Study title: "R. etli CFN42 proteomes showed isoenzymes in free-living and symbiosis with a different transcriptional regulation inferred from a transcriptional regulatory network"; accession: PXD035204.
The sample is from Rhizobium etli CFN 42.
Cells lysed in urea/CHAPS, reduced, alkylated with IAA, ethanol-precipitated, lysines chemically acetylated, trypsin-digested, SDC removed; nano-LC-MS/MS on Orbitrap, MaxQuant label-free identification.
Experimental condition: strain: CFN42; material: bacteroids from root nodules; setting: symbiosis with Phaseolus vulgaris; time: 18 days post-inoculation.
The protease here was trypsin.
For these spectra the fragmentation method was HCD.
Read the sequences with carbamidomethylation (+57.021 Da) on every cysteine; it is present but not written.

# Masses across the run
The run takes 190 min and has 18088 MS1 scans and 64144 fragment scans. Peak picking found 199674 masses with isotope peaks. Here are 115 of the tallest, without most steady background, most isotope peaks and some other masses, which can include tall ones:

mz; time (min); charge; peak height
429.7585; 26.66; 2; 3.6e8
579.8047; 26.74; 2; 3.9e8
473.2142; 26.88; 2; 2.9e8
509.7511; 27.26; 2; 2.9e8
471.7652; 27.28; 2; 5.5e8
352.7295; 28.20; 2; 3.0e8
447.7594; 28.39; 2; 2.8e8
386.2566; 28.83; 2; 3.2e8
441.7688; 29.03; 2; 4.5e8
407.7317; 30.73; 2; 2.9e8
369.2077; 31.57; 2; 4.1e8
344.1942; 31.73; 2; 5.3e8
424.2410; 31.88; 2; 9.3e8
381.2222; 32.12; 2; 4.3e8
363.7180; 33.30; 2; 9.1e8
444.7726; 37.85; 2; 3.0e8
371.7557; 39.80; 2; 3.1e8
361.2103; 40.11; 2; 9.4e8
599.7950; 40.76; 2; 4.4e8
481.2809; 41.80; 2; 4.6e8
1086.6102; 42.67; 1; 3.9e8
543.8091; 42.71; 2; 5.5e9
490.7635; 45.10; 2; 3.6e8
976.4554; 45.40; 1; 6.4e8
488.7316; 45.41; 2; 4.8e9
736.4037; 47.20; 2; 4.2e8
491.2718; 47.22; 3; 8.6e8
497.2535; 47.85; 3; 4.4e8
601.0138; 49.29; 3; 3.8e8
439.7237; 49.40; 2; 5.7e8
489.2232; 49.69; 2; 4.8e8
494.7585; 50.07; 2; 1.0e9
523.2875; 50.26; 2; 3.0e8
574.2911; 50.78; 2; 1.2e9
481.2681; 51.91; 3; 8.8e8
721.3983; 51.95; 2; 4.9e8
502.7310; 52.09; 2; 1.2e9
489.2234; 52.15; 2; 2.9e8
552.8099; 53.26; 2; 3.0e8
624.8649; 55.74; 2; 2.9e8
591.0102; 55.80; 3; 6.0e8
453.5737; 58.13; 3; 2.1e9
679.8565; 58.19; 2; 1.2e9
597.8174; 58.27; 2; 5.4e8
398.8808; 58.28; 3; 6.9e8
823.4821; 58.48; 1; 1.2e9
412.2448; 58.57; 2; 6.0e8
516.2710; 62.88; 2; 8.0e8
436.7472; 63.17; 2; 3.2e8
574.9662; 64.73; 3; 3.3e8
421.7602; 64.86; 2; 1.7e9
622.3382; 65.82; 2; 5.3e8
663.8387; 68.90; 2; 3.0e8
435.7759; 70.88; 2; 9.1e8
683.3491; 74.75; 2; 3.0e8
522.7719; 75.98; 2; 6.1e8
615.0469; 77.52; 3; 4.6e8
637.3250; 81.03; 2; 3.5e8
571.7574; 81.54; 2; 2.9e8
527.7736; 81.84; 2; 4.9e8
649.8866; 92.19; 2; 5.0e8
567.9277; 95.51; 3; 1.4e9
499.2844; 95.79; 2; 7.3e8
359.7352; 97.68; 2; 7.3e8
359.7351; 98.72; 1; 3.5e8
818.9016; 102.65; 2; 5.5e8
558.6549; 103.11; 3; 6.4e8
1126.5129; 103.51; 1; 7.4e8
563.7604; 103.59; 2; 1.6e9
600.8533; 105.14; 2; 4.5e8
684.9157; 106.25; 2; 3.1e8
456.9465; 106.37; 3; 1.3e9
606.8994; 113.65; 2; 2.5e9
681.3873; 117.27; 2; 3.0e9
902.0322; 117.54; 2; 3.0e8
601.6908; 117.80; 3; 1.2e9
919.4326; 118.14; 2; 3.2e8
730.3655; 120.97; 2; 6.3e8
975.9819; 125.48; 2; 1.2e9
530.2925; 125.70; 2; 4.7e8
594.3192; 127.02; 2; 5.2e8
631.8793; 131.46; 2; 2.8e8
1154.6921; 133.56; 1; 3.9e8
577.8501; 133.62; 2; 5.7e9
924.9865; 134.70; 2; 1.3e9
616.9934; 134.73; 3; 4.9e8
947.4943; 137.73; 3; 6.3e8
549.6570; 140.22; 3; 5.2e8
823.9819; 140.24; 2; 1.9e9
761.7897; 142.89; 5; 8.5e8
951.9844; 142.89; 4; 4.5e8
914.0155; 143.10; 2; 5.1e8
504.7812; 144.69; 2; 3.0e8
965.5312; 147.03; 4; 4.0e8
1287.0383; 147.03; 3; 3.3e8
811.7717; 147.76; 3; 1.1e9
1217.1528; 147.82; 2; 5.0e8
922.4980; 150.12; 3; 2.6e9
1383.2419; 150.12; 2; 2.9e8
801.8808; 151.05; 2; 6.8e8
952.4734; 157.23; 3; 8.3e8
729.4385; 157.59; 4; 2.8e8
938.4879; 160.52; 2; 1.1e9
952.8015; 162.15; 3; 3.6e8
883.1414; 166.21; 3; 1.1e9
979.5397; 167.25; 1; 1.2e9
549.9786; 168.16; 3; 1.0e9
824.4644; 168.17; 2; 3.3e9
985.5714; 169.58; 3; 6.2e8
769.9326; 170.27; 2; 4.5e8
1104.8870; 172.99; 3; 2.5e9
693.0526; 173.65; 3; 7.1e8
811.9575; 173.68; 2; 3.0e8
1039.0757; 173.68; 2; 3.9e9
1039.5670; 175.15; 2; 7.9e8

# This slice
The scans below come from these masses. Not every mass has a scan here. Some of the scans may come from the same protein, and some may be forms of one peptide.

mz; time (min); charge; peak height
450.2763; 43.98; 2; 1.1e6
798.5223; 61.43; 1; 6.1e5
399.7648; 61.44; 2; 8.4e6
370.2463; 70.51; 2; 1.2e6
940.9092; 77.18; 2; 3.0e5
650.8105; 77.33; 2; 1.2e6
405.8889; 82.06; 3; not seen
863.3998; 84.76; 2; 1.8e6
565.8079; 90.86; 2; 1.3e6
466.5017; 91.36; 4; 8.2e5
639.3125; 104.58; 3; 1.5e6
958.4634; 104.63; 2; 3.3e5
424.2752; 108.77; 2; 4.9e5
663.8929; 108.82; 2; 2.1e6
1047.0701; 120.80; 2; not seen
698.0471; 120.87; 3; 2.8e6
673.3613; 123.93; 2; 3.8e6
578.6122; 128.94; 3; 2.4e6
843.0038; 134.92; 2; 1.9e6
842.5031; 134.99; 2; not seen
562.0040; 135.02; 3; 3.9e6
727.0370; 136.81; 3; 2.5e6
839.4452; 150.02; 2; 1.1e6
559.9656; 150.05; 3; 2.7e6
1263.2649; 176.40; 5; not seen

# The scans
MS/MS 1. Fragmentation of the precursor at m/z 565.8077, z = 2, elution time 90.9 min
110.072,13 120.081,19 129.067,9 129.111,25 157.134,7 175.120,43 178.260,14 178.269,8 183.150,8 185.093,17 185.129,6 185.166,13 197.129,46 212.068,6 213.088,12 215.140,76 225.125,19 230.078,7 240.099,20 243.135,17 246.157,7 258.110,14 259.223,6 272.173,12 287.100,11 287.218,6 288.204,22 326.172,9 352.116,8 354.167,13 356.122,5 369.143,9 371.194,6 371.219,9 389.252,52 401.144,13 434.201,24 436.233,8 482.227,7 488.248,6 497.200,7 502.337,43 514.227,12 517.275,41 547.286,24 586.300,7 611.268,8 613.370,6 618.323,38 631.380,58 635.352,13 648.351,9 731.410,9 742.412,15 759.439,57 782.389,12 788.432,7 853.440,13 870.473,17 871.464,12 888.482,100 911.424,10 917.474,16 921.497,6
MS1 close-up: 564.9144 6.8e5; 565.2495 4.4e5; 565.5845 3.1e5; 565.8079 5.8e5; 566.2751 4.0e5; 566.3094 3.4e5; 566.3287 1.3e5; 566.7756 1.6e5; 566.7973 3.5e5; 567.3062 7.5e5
Interpreted peaks:
  888.48 y7
  215.14 a2
  631.38 y5
  759.44 y6
  389.25 y3
  175.12 y1
  502.34 y4
  288.20 y2
  240.10 internal-EQ-18
  225.13 b2-18
  243.14 b2
  870.47 y7-18
  742.41 y6-17
  258.11 internal-EQ
  354.17 b3-18
  871.46 y7-17
  371.22 y6-18^2
  611.27 b5-18
  436.23 y7-17^2
  482.23 b4-18
  613.37 y5-18
  371.19 internal-IEQ
Best match: EIEQELTLR (confidence 0.99)
From: Anhydro-N-acetylmuramic acid kinase (anmK, Q2K7Z9)

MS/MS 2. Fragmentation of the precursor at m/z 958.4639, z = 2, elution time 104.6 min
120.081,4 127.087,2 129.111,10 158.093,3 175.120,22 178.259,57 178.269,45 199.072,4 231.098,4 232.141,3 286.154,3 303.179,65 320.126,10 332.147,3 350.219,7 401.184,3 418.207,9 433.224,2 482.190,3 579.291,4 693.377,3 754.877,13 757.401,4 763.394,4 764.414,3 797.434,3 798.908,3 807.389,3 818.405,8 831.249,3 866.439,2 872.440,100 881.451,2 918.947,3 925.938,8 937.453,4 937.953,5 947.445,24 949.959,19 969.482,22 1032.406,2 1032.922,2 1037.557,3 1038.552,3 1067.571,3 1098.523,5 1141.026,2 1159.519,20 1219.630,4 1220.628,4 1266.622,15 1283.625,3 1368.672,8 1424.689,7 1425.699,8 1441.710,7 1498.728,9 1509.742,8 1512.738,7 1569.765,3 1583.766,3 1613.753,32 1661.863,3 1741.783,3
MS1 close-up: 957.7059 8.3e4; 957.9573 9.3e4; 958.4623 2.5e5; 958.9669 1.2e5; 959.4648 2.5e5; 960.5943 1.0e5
Interpreted peaks:
  872.44 y16^2
  303.18 y3
  1613.75 b15
  947.45 y9
  969.48 b9
  175.12 y1
  1159.52 y11
  949.96 precursor-17^2
  754.88 y14-17^2
  320.13 b3
  1498.73 b14
  418.21 y4
  818.41 y8
  1098.52 b10
  757.40 b7
  763.39 y14^2
  120.08 F immonium
  158.09 y1-17
  401.18 y4-17
  286.15 y3-17
  798.91 y15^2
  807.39 b15^2
Best match: GDFAPLRPDEASLEDGAR (confidence 0.99)
From: Anhydro-N-acetylmuramic acid kinase (anmK, Q2K7Z9)

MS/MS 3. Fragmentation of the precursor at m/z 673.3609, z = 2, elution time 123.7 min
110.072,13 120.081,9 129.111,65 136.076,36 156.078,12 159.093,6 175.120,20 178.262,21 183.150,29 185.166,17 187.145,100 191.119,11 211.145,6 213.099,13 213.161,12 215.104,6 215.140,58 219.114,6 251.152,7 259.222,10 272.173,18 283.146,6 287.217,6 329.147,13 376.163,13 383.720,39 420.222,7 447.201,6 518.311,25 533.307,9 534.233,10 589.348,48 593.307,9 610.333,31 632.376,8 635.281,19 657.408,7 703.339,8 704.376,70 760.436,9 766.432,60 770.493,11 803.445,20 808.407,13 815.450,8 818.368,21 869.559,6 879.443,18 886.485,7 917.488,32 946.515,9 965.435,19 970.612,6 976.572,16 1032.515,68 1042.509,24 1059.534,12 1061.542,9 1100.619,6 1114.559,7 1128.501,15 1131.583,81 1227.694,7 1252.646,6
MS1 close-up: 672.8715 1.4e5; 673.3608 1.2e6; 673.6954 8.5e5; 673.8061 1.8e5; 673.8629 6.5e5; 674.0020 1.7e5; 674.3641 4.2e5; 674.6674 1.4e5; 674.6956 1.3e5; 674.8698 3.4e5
Interpreted peaks:
  187.15 a2
  1131.58 y10
  704.38 y6
  1032.52 y9
  215.14 b2
  589.35 y5
  917.49 y8
  518.31 y4
  803.45 y7
  175.12 y1
  185.17 internal-IV-28
  329.15 internal-VDN
  213.16 internal-IV
  120.08 F immonium
  1114.56 y10-17
  215.10 internal-VD
Best match: TIVDNVDAPFVR (confidence 0.99)
From: Autoinducer transcriptional regulator protein (cinRa, Q2K2Q3)
Probably mixed in: AFYFDVQDADR, charge 2, m/z 673.81; its peaks: b2 219.11, y6 703.34, y7 818.37, y8 965.44, y9 1128.50

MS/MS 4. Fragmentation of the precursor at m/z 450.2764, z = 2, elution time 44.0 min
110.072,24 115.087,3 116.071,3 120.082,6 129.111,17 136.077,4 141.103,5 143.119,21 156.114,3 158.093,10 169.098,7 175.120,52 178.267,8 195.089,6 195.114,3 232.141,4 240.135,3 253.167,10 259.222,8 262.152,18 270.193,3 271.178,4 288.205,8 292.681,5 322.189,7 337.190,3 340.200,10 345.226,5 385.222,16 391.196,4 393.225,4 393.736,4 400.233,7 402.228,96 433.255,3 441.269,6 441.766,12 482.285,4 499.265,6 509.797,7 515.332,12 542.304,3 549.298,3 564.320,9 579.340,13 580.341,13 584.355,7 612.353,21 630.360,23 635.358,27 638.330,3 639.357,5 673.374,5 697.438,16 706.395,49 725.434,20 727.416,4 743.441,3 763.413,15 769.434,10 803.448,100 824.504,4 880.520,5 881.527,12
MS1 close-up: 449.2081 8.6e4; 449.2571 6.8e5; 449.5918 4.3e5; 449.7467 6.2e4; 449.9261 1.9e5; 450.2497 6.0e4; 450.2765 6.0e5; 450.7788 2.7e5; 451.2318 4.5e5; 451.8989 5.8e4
Interpreted peaks:
  175.12 y1
  630.36 y5
  612.35 b5
  725.43 b6
  697.44 a6
  385.22 b3
  441.77 precursor-17^2
  515.33 y4
  253.17 b2-17
  158.09 y1-17
  769.43 y6-17
  288.21 y2
  584.36 a5
  499.27 b4
  441.27 precursor-18^2
  393.74 y6^2
  271.18 y2-17
  270.19 b2
Best match: LRDNLLR (confidence 0.90)
From: Probable transcriptional regulator protein, MarR family (RHE_CH02541, Q2K770)

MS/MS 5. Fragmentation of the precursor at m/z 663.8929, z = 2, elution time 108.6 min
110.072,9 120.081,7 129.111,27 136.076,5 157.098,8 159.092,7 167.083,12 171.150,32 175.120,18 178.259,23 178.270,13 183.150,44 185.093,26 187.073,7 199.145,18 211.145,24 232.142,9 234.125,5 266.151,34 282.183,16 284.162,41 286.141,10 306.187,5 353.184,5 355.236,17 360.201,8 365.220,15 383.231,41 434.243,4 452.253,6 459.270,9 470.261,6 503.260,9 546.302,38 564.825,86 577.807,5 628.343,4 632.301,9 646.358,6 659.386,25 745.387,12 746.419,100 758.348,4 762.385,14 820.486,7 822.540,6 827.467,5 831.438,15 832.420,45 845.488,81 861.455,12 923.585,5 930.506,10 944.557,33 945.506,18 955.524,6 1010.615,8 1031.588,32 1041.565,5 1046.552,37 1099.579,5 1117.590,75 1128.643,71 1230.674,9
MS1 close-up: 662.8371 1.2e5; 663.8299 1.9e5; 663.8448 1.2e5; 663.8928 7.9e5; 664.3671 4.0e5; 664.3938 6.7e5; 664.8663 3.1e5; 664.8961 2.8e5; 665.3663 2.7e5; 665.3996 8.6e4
Interpreted peaks:
  746.42 y7
  564.83 y11^2
  845.49 y8
  1128.64 y11
  383.23 b4
  284.16 internal-VPS
  546.30 y5
  266.15 internal-VPS-18
  944.56 y9
  171.15 a2
  1031.59 y10
  185.09 internal-PS
  659.39 y6
  175.12 y1
  199.15 b2
  355.24 a4
  365.22 b4-18
  167.08 internal-PS-18
  459.27 y4
  232.14 y2
  157.10 internal-PS-28
  360.20 y3
  470.26 internal-PSVVS
Best match: VVPSVVSISVQGR (confidence 0.99)
From: Serine protease DO-like protein (RHE_PD00021, Q8KKV0)

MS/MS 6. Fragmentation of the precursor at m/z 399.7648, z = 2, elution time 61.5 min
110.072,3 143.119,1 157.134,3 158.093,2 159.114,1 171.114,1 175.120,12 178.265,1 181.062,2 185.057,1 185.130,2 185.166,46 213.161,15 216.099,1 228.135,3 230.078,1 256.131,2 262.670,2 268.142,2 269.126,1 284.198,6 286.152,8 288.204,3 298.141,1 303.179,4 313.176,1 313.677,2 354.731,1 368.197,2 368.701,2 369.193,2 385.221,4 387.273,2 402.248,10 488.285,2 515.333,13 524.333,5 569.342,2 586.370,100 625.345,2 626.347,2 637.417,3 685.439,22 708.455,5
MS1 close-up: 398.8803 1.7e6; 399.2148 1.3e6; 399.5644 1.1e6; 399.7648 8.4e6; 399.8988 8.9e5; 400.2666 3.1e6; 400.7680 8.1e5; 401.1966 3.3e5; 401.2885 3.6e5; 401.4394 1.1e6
Interpreted peaks:
  586.37 y5
  185.17 a2
  685.44 y6
  213.16 b2
  515.33 y4
  175.12 y1
  402.25 y3
  286.15 y2-17
  284.20 b3
  303.18 y2
  385.22 y3-17
  228.14 internal-VQ
  157.13 internal-AL-28
  185.13 internal-AL
  569.34 y5-17
  158.09 y1-17
  171.11 internal-VA
  143.12 internal-VA-28
Best match: IVALVQR (confidence 0.99)
From: Cold shock protein (cspA3, Q2K913)

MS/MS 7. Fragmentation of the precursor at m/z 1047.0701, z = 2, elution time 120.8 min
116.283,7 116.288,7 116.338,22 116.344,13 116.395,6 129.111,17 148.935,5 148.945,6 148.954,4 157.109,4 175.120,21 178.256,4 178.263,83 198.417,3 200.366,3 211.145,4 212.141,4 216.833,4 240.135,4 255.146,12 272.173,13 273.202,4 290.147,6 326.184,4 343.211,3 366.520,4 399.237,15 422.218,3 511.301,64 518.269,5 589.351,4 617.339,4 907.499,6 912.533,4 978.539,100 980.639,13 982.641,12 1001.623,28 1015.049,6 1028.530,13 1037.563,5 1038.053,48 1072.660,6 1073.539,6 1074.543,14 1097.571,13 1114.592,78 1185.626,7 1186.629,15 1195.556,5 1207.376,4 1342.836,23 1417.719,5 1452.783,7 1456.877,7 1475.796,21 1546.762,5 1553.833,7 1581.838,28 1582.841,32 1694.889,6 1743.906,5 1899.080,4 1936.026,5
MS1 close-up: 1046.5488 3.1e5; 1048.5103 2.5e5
Interpreted peaks:
  978.54 y10
  1114.59 b10
  511.30 y5
  1038.05 precursor-17^2
  1582.84 b15 isotope
  1581.84 b15
  1475.80 y15
  175.12 y1
  399.24 b3
  1186.63 b11 isotope
  272.17 y2
  1097.57 b10-17
  255.15 y2-17
  1185.63 b11
  1553.83 a15
  1452.78 b14
  907.50 y9
  1936.03 y19
  1037.56 precursor-18^2
  326.18 y3-17
  157.11 y1-18
  240.14 internal-PAA
  912.53 b8
  617.34 b5
  589.35 a5
  343.21 y3
Best match: RIEAFPVVSDAPVAEPAAPR at M+1 (confidence 0.99)
From: Serine protease DO-like protein (RHE_PD00021, Q8KKV0)

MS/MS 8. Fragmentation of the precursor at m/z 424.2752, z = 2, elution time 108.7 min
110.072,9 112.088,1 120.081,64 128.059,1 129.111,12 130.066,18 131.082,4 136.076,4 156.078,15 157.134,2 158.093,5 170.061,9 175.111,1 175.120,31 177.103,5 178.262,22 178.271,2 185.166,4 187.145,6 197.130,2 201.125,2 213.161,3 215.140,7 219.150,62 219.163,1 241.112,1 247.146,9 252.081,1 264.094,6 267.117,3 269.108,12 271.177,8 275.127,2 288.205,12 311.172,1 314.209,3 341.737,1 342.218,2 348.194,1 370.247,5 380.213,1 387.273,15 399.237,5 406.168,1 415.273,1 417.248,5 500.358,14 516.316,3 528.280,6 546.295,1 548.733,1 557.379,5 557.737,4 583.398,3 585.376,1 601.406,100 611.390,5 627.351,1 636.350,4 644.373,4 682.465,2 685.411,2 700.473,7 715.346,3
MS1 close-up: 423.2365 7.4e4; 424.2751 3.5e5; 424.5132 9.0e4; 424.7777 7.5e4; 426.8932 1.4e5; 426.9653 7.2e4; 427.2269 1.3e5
Interpreted peaks:
  601.41 y5
  120.08 F immonium
  219.15 a2
  175.12 y1
  387.27 y3
  500.36 y4
  288.21 y2
  247.15 b2
  271.18 y2-17
  700.47 y6
  215.14 internal-TI
  187.15 internal-TI-28
  158.09 y1-17
  370.25 y3-17
  185.17 internal-IV-28
  314.21 internal-VTI
  213.16 internal-IV
  583.40 y5-18
  197.13 internal-TI-18
  682.47 y6-18
  201.13 internal-VT
  112.09 R-17 immonium
  341.74 y6-18^2
  415.27 precursor-18^2
  348.19 b3
Best match: FVTIVLR (confidence 0.99)
From: Hypothetical conserved protein (RHE_CH02550, Q2K762)

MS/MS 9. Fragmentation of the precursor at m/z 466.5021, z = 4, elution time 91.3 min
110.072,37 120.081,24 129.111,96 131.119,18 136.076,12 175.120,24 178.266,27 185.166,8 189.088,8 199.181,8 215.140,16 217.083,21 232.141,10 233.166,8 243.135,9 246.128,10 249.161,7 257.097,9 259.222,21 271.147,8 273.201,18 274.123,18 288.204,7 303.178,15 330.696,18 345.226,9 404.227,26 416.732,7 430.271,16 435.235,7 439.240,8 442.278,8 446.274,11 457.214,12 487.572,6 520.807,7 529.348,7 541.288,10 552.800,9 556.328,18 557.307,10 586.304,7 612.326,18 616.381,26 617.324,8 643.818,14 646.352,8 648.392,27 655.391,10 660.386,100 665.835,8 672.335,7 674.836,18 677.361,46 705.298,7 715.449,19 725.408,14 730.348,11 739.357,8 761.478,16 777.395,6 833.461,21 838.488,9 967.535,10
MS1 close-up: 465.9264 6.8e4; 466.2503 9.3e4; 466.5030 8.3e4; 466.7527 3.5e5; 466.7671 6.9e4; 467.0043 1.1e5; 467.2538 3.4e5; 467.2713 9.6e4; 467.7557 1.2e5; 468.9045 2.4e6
Interpreted peaks: none made
Best match: unidentified

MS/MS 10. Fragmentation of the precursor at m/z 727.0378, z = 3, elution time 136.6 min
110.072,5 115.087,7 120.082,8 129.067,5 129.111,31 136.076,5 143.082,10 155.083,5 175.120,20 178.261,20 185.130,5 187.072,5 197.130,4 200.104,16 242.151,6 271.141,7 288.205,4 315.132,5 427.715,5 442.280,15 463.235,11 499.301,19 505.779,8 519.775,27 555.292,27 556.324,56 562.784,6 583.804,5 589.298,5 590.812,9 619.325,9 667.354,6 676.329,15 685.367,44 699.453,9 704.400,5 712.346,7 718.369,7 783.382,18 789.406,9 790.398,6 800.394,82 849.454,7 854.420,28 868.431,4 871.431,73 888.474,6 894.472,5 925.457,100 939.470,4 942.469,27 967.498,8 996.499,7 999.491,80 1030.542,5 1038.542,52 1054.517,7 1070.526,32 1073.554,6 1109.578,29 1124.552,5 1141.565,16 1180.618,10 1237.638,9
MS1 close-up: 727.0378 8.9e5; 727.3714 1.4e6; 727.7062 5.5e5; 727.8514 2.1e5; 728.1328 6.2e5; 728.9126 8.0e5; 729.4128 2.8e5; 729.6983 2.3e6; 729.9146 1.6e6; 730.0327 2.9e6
Interpreted peaks:
  925.46 b10
  800.39 y8
  999.49 y11
  871.43 y9
  556.32 y6
  1038.54 b11
  685.37 y7
  1070.53 y12
  1109.58 b12
  854.42 b9
  519.78 b11^2
  555.29 b12^2
  942.47 y10
  175.12 y1
  499.30 y5
  783.38 b8
  200.10 internal-AAG
  1141.57 y13
  442.28 y4
  463.24 b10^2
  1180.62 b13
  143.08 b2
  590.81 b13^2
  619.33 b14^2
  1237.64 b14
  120.08 F immonium
  712.35 b7
  271.14 internal-AAGA
  115.09 a2
  667.35 y7-18
  242.15 b3
  129.07 internal-AG
  155.08 internal-GP
  427.72 b9^2
  187.07 internal-DA
  315.13 internal-GAAD
  110.07 H immonium
  185.13 internal-AI
  288.21 y2
Best match: AAVDAFHAAAIAAGAADEGGPGLR (confidence 0.99)
From: Lactoylglutathione lyase protein (RHE_CH00791, Q2KC34)

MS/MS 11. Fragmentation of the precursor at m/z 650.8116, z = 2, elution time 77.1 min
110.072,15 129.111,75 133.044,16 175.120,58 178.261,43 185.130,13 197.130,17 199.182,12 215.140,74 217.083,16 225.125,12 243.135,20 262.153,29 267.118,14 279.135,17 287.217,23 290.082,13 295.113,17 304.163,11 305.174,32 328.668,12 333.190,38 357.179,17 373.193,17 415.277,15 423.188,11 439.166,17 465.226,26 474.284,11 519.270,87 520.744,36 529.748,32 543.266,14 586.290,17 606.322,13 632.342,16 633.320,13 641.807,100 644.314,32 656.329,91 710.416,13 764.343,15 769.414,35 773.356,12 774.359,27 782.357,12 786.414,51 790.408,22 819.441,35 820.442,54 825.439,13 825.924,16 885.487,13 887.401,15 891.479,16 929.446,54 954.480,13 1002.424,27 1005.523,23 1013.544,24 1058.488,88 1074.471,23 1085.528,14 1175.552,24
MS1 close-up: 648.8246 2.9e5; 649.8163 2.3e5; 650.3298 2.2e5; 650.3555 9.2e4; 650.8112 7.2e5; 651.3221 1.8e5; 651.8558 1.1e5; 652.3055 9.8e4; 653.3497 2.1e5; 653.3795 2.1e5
Interpreted peaks:
  641.81 precursor-18^2
  656.33 y5
  1058.49 y8
  519.27 y4
  215.14 a2
  175.12 y1
  929.45 y7
  333.19 y3
  520.74 y8-18^2
  769.41 y6
  529.75 y8^2
  262.15 y2
  465.23 y7^2
  243.14 b2
  586.29 y9^2
  133.04 C(cam) immonium
  764.34 b6-18
  110.07 H immonium
  290.08 internal-EC
  782.36 b6
  225.13 b2-18
  328.67 y5^2
Best match: EIECLHWASR (confidence 0.99)
From: Autoinducer transcriptional regulator protein (cinRa, Q2K2Q3)
Probably mixed in: SEMEDHVIWR, charge 2, m/z 651.30; its peaks: b2 217.08, y3 474.28, y5 710.42, y6 825.44, y7 954.48, y8 1085.53

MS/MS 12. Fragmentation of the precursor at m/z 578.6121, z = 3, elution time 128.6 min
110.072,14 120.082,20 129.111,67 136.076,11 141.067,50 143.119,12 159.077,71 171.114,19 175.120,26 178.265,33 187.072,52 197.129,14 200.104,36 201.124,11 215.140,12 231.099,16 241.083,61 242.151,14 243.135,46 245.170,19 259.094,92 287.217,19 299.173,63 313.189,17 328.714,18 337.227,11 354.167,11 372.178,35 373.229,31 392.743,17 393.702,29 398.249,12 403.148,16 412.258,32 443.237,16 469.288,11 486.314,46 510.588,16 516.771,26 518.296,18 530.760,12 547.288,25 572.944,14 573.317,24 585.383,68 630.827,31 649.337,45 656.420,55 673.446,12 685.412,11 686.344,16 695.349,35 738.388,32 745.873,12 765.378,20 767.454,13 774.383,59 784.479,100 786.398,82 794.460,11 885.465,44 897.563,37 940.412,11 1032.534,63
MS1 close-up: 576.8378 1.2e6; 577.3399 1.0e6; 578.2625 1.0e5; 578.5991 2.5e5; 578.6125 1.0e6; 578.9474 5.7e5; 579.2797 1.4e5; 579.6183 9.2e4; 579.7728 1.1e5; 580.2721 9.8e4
Interpreted peaks:
  786.40 y6
  159.08 a2
  1032.53 y8
  774.38 y13^2
  187.07 b2
  649.34 y5
  885.47 y7
  695.35 y11^2
  630.83 y10^2
  393.70 y6^2
  175.12 y1
  516.77 y8^2
  573.32 y9^2
  120.08 F immonium
  765.38 y13-18^2
  518.30 y4
  686.34 y11-18^2
  403.15 internal-GTED
  443.24 y7^2
  110.07 H immonium
  572.94 precursor-17^3
  745.87 y12^2
Best match: GEGTEDIFVHMETLR (confidence 0.99)
From: Cold shock protein (cspA3, Q2K913)

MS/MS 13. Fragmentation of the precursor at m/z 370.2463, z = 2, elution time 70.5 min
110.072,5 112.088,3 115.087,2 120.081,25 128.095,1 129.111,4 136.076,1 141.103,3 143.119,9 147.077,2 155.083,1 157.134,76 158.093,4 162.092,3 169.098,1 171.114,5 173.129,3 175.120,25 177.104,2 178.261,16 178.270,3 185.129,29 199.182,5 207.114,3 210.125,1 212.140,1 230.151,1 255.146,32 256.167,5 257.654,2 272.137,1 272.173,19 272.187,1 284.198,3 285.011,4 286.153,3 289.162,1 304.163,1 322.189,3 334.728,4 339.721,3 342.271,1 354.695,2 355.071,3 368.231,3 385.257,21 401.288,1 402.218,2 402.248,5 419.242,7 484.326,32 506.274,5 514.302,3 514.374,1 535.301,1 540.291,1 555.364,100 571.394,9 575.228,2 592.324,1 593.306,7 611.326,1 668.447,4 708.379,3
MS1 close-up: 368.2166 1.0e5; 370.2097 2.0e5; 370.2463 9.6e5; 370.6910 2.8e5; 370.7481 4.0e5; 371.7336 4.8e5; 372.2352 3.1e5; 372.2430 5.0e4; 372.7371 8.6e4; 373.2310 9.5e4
Interpreted peaks:
  555.36 y5
  157.13 a2
  484.33 y4
  255.15 y2-17
  185.13 b2
  175.12 y1
  385.26 y3
  272.17 y2
  143.12 internal-AV-28
  171.11 internal-AV
  256.17 b3
  158.09 y1-17
  334.73 y6^2
  668.45 y6
  284.20 internal-LAV
  368.23 y3-17
  112.09 R-17 immonium
Best match: ALAVIPR (confidence 0.85); ALAVLPR (confidence 0.15)
Mass alone cannot separate the I and L versions.
From: Hypothetical conserved protein (RHE_CH02550, Q2K762)

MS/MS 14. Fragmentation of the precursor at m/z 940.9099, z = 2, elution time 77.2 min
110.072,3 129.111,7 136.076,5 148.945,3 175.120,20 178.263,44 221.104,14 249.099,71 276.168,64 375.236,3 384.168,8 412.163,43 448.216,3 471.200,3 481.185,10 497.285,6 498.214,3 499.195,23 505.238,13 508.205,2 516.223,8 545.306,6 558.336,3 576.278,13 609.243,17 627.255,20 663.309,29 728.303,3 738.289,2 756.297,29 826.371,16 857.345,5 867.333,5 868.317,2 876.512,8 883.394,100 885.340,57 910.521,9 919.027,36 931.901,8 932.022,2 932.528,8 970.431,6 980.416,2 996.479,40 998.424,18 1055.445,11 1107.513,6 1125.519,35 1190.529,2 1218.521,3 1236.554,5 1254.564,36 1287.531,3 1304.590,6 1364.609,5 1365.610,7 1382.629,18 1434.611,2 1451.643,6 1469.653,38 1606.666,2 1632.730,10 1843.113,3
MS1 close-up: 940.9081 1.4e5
Interpreted peaks:
  883.39 y9
  249.10 b2
  276.17 y2
  885.34 b7
  412.16 b3
  996.48 y10
  1469.65 y14
  1254.56 y12
  1125.52 y11
  756.30 b6
  663.31 y7
  499.20 b4
  175.12 y1
  627.26 b5
  998.42 b8
  1382.63 y13
  609.24 b5-18
  826.37 y8
  221.10 a2
  505.24 y5
  576.28 y6
  1055.45 b9
  1632.73 y15
  481.19 b4-18
  931.90 precursor-18^2
  516.22 internal-HYSQ
  384.17 a3
  1365.61 y13-18 isotope
  1451.64 y14-18
  970.43 a8
  1107.51 y11-18
  867.33 b7-18
  1236.55 y12-18
  857.35 a7
  136.08 Y immonium
  1364.61 y13-18
  728.30 a6
  1287.53 b11-18
  471.20 a4
  1218.52 b10
  448.22 y4
  110.07 H immonium
  868.32 b7-17
  980.42 b8-18
  738.29 b6-18
  508.21 internal-YSQE
Best match: [-17.0265]-QHYSQEEIGYSAGGDTR (confidence 0.99)
From: Lactoylglutathione lyase protein (RHE_CH00791, Q2KC34)

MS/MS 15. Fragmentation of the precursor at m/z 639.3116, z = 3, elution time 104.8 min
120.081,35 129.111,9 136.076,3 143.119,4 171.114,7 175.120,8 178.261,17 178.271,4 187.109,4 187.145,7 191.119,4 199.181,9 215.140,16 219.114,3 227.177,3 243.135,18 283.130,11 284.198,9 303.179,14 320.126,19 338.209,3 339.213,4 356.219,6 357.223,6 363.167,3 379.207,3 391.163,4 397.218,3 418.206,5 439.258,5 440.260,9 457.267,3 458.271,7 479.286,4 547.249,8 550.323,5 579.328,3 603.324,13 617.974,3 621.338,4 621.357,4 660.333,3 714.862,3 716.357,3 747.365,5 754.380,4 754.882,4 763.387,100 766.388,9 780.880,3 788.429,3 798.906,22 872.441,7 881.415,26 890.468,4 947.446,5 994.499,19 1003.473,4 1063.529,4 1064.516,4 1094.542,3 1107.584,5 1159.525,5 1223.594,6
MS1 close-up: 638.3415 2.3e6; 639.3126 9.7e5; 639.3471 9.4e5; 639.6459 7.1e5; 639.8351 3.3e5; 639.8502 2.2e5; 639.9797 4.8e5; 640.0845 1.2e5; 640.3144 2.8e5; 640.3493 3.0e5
The same neutral mass as scan 2, at another charge and at about the same time. Recurring here: scan 2's y1, y3, y4, y9, y11, y14^2, y15^2 and y16^2.
Interpreted peaks:
  763.39 y14^2
  120.08 F immonium
  798.91 y15^2
  320.13 b3
  243.14 internal-LE
  215.14 internal-LE-28
  303.18 y3
  547.25 y5
  175.12 y1
  872.44 y16^2
  418.21 y4
  747.37 y7
  1159.53 y11
  947.45 y9
  391.16 b4
  754.88 y14-18^2 isotope
  754.38 y14-18^2
  191.12 internal-FA-28
  379.21 b7^2
  579.33 internal-PLRPD
  660.33 y6
  363.17 a4
  714.86 y13^2
  219.11 internal-FA
Best match: GDFAPLRPDEASLEDGAR (confidence 0.99)
From: Anhydro-N-acetylmuramic acid kinase (anmK, Q2K7Z9)

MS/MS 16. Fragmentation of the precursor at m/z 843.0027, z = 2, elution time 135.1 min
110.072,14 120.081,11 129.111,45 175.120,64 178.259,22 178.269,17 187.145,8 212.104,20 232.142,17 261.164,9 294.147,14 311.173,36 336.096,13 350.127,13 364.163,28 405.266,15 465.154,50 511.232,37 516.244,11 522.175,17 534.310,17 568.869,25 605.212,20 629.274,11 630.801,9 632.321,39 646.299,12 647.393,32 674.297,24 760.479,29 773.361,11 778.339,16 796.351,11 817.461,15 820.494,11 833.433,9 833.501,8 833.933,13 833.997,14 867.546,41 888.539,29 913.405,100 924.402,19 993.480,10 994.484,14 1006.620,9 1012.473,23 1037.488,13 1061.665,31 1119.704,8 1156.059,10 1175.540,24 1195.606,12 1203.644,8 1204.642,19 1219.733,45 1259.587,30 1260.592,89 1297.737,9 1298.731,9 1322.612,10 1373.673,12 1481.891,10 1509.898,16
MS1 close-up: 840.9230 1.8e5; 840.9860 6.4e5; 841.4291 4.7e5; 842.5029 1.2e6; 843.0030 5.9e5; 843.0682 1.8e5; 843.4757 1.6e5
Interpreted peaks:
  175.12 y1
  867.55 y8
  568.87 y10^2
  1509.90 b14
  817.46 b7
  834.00 precursor-17^2
  120.08 F immonium
  1481.89 a14
  1298.73 b12 isotope
  1297.74 b12
  1006.62 y9-17
  1119.70 y10-17
  833.50 precursor-18^2
Best match: FGLTELRPGQVVLVR at M+1 (confidence 0.75)
From: Cold shock protein (cspA3, Q2K913), if the peptide is right

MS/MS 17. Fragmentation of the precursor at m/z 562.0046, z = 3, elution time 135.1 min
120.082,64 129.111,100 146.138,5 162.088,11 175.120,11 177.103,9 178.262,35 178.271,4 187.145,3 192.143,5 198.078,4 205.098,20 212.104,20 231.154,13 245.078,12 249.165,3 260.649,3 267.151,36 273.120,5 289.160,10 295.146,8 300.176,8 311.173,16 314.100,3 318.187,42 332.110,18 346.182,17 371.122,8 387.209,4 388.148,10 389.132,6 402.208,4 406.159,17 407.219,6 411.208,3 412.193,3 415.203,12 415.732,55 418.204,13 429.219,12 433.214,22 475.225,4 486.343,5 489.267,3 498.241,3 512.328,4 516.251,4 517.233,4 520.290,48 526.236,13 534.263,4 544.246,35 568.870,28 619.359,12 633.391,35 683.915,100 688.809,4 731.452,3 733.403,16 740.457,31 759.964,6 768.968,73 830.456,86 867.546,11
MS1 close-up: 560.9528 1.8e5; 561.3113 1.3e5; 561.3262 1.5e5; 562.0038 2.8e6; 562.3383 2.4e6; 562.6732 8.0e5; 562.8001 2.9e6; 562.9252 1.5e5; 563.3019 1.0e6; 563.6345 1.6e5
Interpreted peaks:
  683.92 y12^2
  768.97 y14^2
  120.08 F immonium
  318.19 b3
  633.39 y11^2
  740.46 y13^2
  568.87 y10^2
  205.10 b2
  175.12 y1
  867.55 y8
  177.10 a2
  759.96 y14-18^2
  486.34 y4
  512.33 y9^2
  731.45 y13-18^2
Best match: FGLTELRPGQVVLVR (confidence 0.99)
From: Cold shock protein (cspA3, Q2K913)

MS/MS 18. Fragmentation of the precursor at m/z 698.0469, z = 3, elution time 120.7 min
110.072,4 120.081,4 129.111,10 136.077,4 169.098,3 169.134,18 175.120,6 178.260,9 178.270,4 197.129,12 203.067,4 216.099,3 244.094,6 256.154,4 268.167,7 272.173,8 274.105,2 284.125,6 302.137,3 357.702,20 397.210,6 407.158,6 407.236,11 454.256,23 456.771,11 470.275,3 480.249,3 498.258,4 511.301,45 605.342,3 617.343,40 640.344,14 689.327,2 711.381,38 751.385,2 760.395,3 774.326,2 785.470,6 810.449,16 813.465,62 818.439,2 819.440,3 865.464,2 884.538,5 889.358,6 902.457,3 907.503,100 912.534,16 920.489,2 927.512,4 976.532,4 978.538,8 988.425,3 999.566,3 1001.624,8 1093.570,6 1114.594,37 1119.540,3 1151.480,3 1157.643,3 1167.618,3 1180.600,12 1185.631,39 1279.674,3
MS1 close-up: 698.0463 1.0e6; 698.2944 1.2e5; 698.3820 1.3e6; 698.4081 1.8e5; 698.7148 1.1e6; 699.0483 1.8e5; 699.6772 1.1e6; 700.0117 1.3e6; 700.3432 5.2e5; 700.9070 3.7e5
Interpreted peaks:
  907.50 y9
  813.47 b7
  511.30 y5
  617.34 b5
  1185.63 b11
  711.38 y7
  1114.59 b10
  454.26 y9^2
  357.70 b6^2
  169.13 internal-PV-28
  912.53 b8
  810.45 y8
  640.34 y6
  1180.60 y12
  197.13 internal-PV
  456.77 b8^2
  407.24 b7^2
  978.54 y10
  272.17 y2
  268.17 internal-APV
  397.21 internal-PVAE
  175.12 y1
  785.47 a7
  284.13 internal-DAP
  1093.57 y11
  884.54 a8
  498.26 internal-PVVSD
  120.08 F immonium
  256.15 y5^2
  203.07 internal-SD
  302.14 internal-VSD
  470.28 b4
  1157.64 a11
  999.57 b9
  1279.67 y13
  169.10 internal-AP
  1167.62 b11-18
  274.11 internal-SDA
Best match: RIEAFPVVSDAPVAEPAAPR (confidence 0.99)
From: Serine protease DO-like protein (RHE_PD00021, Q8KKV0)

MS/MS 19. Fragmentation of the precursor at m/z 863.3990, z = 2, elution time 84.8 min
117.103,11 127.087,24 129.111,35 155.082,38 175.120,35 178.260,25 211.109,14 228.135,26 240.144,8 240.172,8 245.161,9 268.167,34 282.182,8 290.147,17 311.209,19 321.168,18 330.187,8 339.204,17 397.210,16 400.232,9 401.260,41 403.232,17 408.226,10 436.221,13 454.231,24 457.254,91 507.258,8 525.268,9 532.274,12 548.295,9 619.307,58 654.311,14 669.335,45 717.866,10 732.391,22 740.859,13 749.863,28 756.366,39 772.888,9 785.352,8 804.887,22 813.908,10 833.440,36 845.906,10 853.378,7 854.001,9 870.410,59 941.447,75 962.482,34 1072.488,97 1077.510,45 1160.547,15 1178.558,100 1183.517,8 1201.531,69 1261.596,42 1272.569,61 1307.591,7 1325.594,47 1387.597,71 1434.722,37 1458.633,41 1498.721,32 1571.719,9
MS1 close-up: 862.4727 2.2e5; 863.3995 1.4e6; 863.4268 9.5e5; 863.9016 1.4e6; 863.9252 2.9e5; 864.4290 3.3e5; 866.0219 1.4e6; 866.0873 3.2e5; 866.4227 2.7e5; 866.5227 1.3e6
Interpreted peaks:
  1072.49 y11
  457.25 y5
  941.45 y10
  1387.60 y14
  1201.53 y12
  1272.57 y13
  870.41 y9
  669.34 y7
  1458.63 y15
  756.37 y8
  155.08 b2
  175.12 y1
  268.17 b3
  454.23 b5
  127.09 a2
  311.21 a4
  339.20 b4
  397.21 internal-PLAD
  654.31 b7
  436.22 b5-18
  525.27 b6
  1571.72 y16
  400.23 y4
  240.17 a3
  785.35 b8
  1183.52 y12-18
  282.18 internal-PLA
  507.26 b6-18
  853.38 y9-17
Best match: GPLADAEMANSPDGPGAR (confidence 0.99)
From: Serine protease DO-like protein (RHE_PD00021, Q8KKV0)

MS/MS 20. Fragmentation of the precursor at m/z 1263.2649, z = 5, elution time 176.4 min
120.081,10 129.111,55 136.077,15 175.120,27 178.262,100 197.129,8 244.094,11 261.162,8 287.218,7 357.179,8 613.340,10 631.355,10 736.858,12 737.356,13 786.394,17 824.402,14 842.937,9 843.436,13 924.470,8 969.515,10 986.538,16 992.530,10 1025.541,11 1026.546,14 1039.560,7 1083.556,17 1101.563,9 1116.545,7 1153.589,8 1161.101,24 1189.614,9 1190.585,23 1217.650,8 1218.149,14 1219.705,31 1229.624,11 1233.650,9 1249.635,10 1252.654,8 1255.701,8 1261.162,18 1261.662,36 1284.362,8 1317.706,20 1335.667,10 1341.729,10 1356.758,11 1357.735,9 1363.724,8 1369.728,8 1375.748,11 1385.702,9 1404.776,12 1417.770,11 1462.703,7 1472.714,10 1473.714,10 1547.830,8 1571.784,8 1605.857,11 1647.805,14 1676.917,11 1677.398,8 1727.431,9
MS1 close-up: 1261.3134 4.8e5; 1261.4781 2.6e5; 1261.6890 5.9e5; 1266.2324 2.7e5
Interpreted peaks: none made
Best match: unassigned

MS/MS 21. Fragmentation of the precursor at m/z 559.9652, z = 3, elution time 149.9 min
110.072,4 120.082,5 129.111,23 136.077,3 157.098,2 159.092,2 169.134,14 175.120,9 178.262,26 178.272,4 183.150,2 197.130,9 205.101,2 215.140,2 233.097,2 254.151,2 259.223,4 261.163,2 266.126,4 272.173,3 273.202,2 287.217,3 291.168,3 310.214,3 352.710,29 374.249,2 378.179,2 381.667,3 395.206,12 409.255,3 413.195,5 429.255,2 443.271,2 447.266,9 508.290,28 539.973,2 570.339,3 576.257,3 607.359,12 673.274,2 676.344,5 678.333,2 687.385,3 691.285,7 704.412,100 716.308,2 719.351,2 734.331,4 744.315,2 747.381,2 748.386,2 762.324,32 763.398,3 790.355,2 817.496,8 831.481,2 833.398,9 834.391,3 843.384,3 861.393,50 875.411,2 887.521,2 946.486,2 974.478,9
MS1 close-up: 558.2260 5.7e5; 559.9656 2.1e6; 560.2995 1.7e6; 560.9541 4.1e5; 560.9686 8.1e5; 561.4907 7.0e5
Interpreted peaks:
  704.41 y6
  861.39 b8
  762.32 b7
  352.71 y6^2
  508.29 y4
  169.13 internal-PV-28
  395.21 y3
  607.36 y5
  197.13 internal-PV
  833.40 a8
  974.48 b9
  175.12 y1
  817.50 y7
  691.29 b6
  120.08 F immonium
  413.20 b4
  266.13 b3
  734.33 a7
  110.07 H immonium
  136.08 Y immonium
  843.38 b8-18
  310.21 internal-VLP
  687.39 y6-17
  576.26 b5
  381.67 b7^2
  409.26 y7^2
  673.27 b6-18
  378.18 y3-17
  946.49 a9
  744.32 b7-18
Best match: AGHFYDAVLPVLGYR (confidence 0.99)
From: Lactoylglutathione lyase protein (RHE_CH00791, Q2KC34)

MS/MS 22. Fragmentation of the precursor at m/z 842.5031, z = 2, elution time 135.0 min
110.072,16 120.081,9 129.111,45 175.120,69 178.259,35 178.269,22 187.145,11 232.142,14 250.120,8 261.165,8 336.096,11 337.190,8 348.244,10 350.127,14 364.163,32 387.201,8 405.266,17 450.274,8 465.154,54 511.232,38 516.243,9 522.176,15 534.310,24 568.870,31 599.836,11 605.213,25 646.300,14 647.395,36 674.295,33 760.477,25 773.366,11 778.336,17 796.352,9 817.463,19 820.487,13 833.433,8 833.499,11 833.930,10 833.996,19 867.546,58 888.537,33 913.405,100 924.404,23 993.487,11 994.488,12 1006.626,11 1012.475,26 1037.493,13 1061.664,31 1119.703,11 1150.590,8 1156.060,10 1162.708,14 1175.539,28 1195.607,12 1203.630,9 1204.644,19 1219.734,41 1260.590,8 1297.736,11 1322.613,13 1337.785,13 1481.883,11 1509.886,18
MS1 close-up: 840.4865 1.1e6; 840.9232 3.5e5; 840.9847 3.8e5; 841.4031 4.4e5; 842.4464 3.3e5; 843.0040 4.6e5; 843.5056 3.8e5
Same neutral mass as scan 17, at another charge and at about the same time. Shared peaks include that scan's y1, y8 and y10^2.
Interpreted peaks:
  175.12 y1
  867.55 y8
  568.87 y10^2
  817.46 b7
  834.00 precursor-17^2
  1509.89 b14
  1006.63 y9-17
  599.84 b11^2
  1481.88 a14
  1119.70 y10-17
  833.50 precursor-18^2
  1297.74 b12
  120.08 F immonium
Best match: FGLTELRPGQVVLVR (confidence 0.90)
From: Cold shock protein (cspA3, Q2K913)

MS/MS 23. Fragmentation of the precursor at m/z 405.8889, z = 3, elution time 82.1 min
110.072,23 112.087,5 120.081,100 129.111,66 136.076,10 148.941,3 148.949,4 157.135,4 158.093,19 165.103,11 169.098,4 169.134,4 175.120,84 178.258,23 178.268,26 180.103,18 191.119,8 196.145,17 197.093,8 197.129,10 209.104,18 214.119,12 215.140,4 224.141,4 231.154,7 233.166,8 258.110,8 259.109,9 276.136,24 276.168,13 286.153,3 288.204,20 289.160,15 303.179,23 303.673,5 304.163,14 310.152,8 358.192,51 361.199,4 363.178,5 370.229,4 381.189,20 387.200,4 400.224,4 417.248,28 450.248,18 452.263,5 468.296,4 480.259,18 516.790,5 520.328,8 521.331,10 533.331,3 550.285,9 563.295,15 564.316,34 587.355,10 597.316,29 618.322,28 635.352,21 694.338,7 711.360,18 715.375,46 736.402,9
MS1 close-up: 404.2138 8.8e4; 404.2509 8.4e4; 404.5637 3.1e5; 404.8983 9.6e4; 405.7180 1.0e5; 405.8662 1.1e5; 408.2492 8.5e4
Interpreted peaks:
  120.08 F immonium
  175.12 y1
  564.32 y4
  417.25 y3
  618.32 y5-17
  110.07 H immonium
  635.35 y5
  381.19 b4
  158.09 y1-17
  480.26 b5
  209.10 b2
  563.30 b6-18
  304.16 y2
  736.40 y6
  310.15 b3
  363.18 b4-18
  452.26 a5
  112.09 R-17 immonium
  400.22 y3-17
  286.15 y2-18
Best match: HATAVTAFLER (confidence 0.99)
From: Anhydro-N-acetylmuramic acid kinase (anmK, Q2K7Z9)

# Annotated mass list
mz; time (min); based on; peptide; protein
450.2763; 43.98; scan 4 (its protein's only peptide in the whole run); LRDNLLR; Probable transcriptional regulator protein, MarR family (Q2K770) (rests on one peptide)
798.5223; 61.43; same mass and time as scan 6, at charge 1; IVALVQR; cspA3
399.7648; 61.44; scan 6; IVALVQR; cspA3
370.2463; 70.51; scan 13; ALAVIPR; Hypothetical conserved protein (Q2K762)
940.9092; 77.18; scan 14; [-17.0265]-QHYSQEEIGYSAGGDTR; Lactoylglutathione lyase protein (Q2KC34)
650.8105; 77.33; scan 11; EIECLHWASR; cinRa
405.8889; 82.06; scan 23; HATAVTAFLER; anmK
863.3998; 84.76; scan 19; GPLADAEMANSPDGPGAR; Serine protease DO-like protein (Q8KKV0)
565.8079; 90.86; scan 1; EIEQELTLR; anmK
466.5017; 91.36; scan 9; not assigned; -
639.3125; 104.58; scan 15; GDFAPLRPDEASLEDGAR; anmK
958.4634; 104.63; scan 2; GDFAPLRPDEASLEDGAR; anmK
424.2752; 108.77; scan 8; FVTIVLR; Hypothetical conserved protein (Q2K762)
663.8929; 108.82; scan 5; VVPSVVSISVQGR; Serine protease DO-like protein (Q8KKV0)
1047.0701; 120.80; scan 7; RIEAFPVVSDAPVAEPAAPR at M+1; Serine protease DO-like protein (Q8KKV0)
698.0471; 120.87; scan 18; RIEAFPVVSDAPVAEPAAPR; Serine protease DO-like protein (Q8KKV0)
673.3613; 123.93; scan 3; TIVDNVDAPFVR; cinRa
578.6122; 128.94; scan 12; GEGTEDIFVHMETLR; cspA3
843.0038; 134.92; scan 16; FGLTELRPGQVVLVR at M+1 (uncertain); cspA3, if the peptide is right
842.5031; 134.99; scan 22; FGLTELRPGQVVLVR; cspA3
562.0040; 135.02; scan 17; FGLTELRPGQVVLVR; cspA3
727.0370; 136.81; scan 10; AAVDAFHAAAIAAGAADEGGPGLR; Lactoylglutathione lyase protein (Q2KC34)
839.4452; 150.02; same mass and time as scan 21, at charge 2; AGHFYDAVLPVLGYR; Lactoylglutathione lyase protein (Q2KC34)
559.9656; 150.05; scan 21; AGHFYDAVLPVLGYR; Lactoylglutathione lyase protein (Q2KC34)
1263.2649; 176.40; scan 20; not assigned; -

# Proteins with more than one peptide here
- Scans 1, 2, 15 and 23: 3 peptides of Anhydro-N-acetylmuramic acid kinase (anmK, Q2K7Z9). These scans cover residues 72-91 and 253-270 of its 370 residues.
- Scans 3 and 11: 2 peptides of Autoinducer transcriptional regulator protein (cinRa, Q2K2Q3). These scans cover residues 61-72 and 197-206 of its 261 residues.
- Scans 5, 7, 18 and 19: 3 peptides of Serine protease DO-like protein (RHE_PD00021, Q8KKV0). These scans cover residues 37-49, 342-361 and 368-385 of its 451 residues.
- Scans 6, 12, 17 and 22: 3 peptides of Cold shock protein (cspA3, Q2K913). These scans cover residues 72-78, 137-151 and 153-167 of its 192 residues. Scan 16 may belong here too.
- Scans 8 and 13: 2 peptides of Hypothetical conserved protein (RHE_CH02550, Q2K762). These scans cover residues 38-44 and 142-148 of its 390 residues.
- Scans 10, 14 and 21: 3 peptides of Lactoylglutathione lyase protein (RHE_CH00791, Q2KC34). These scans cover residues 15-29, 31-47 and 77-100 of its 127 residues.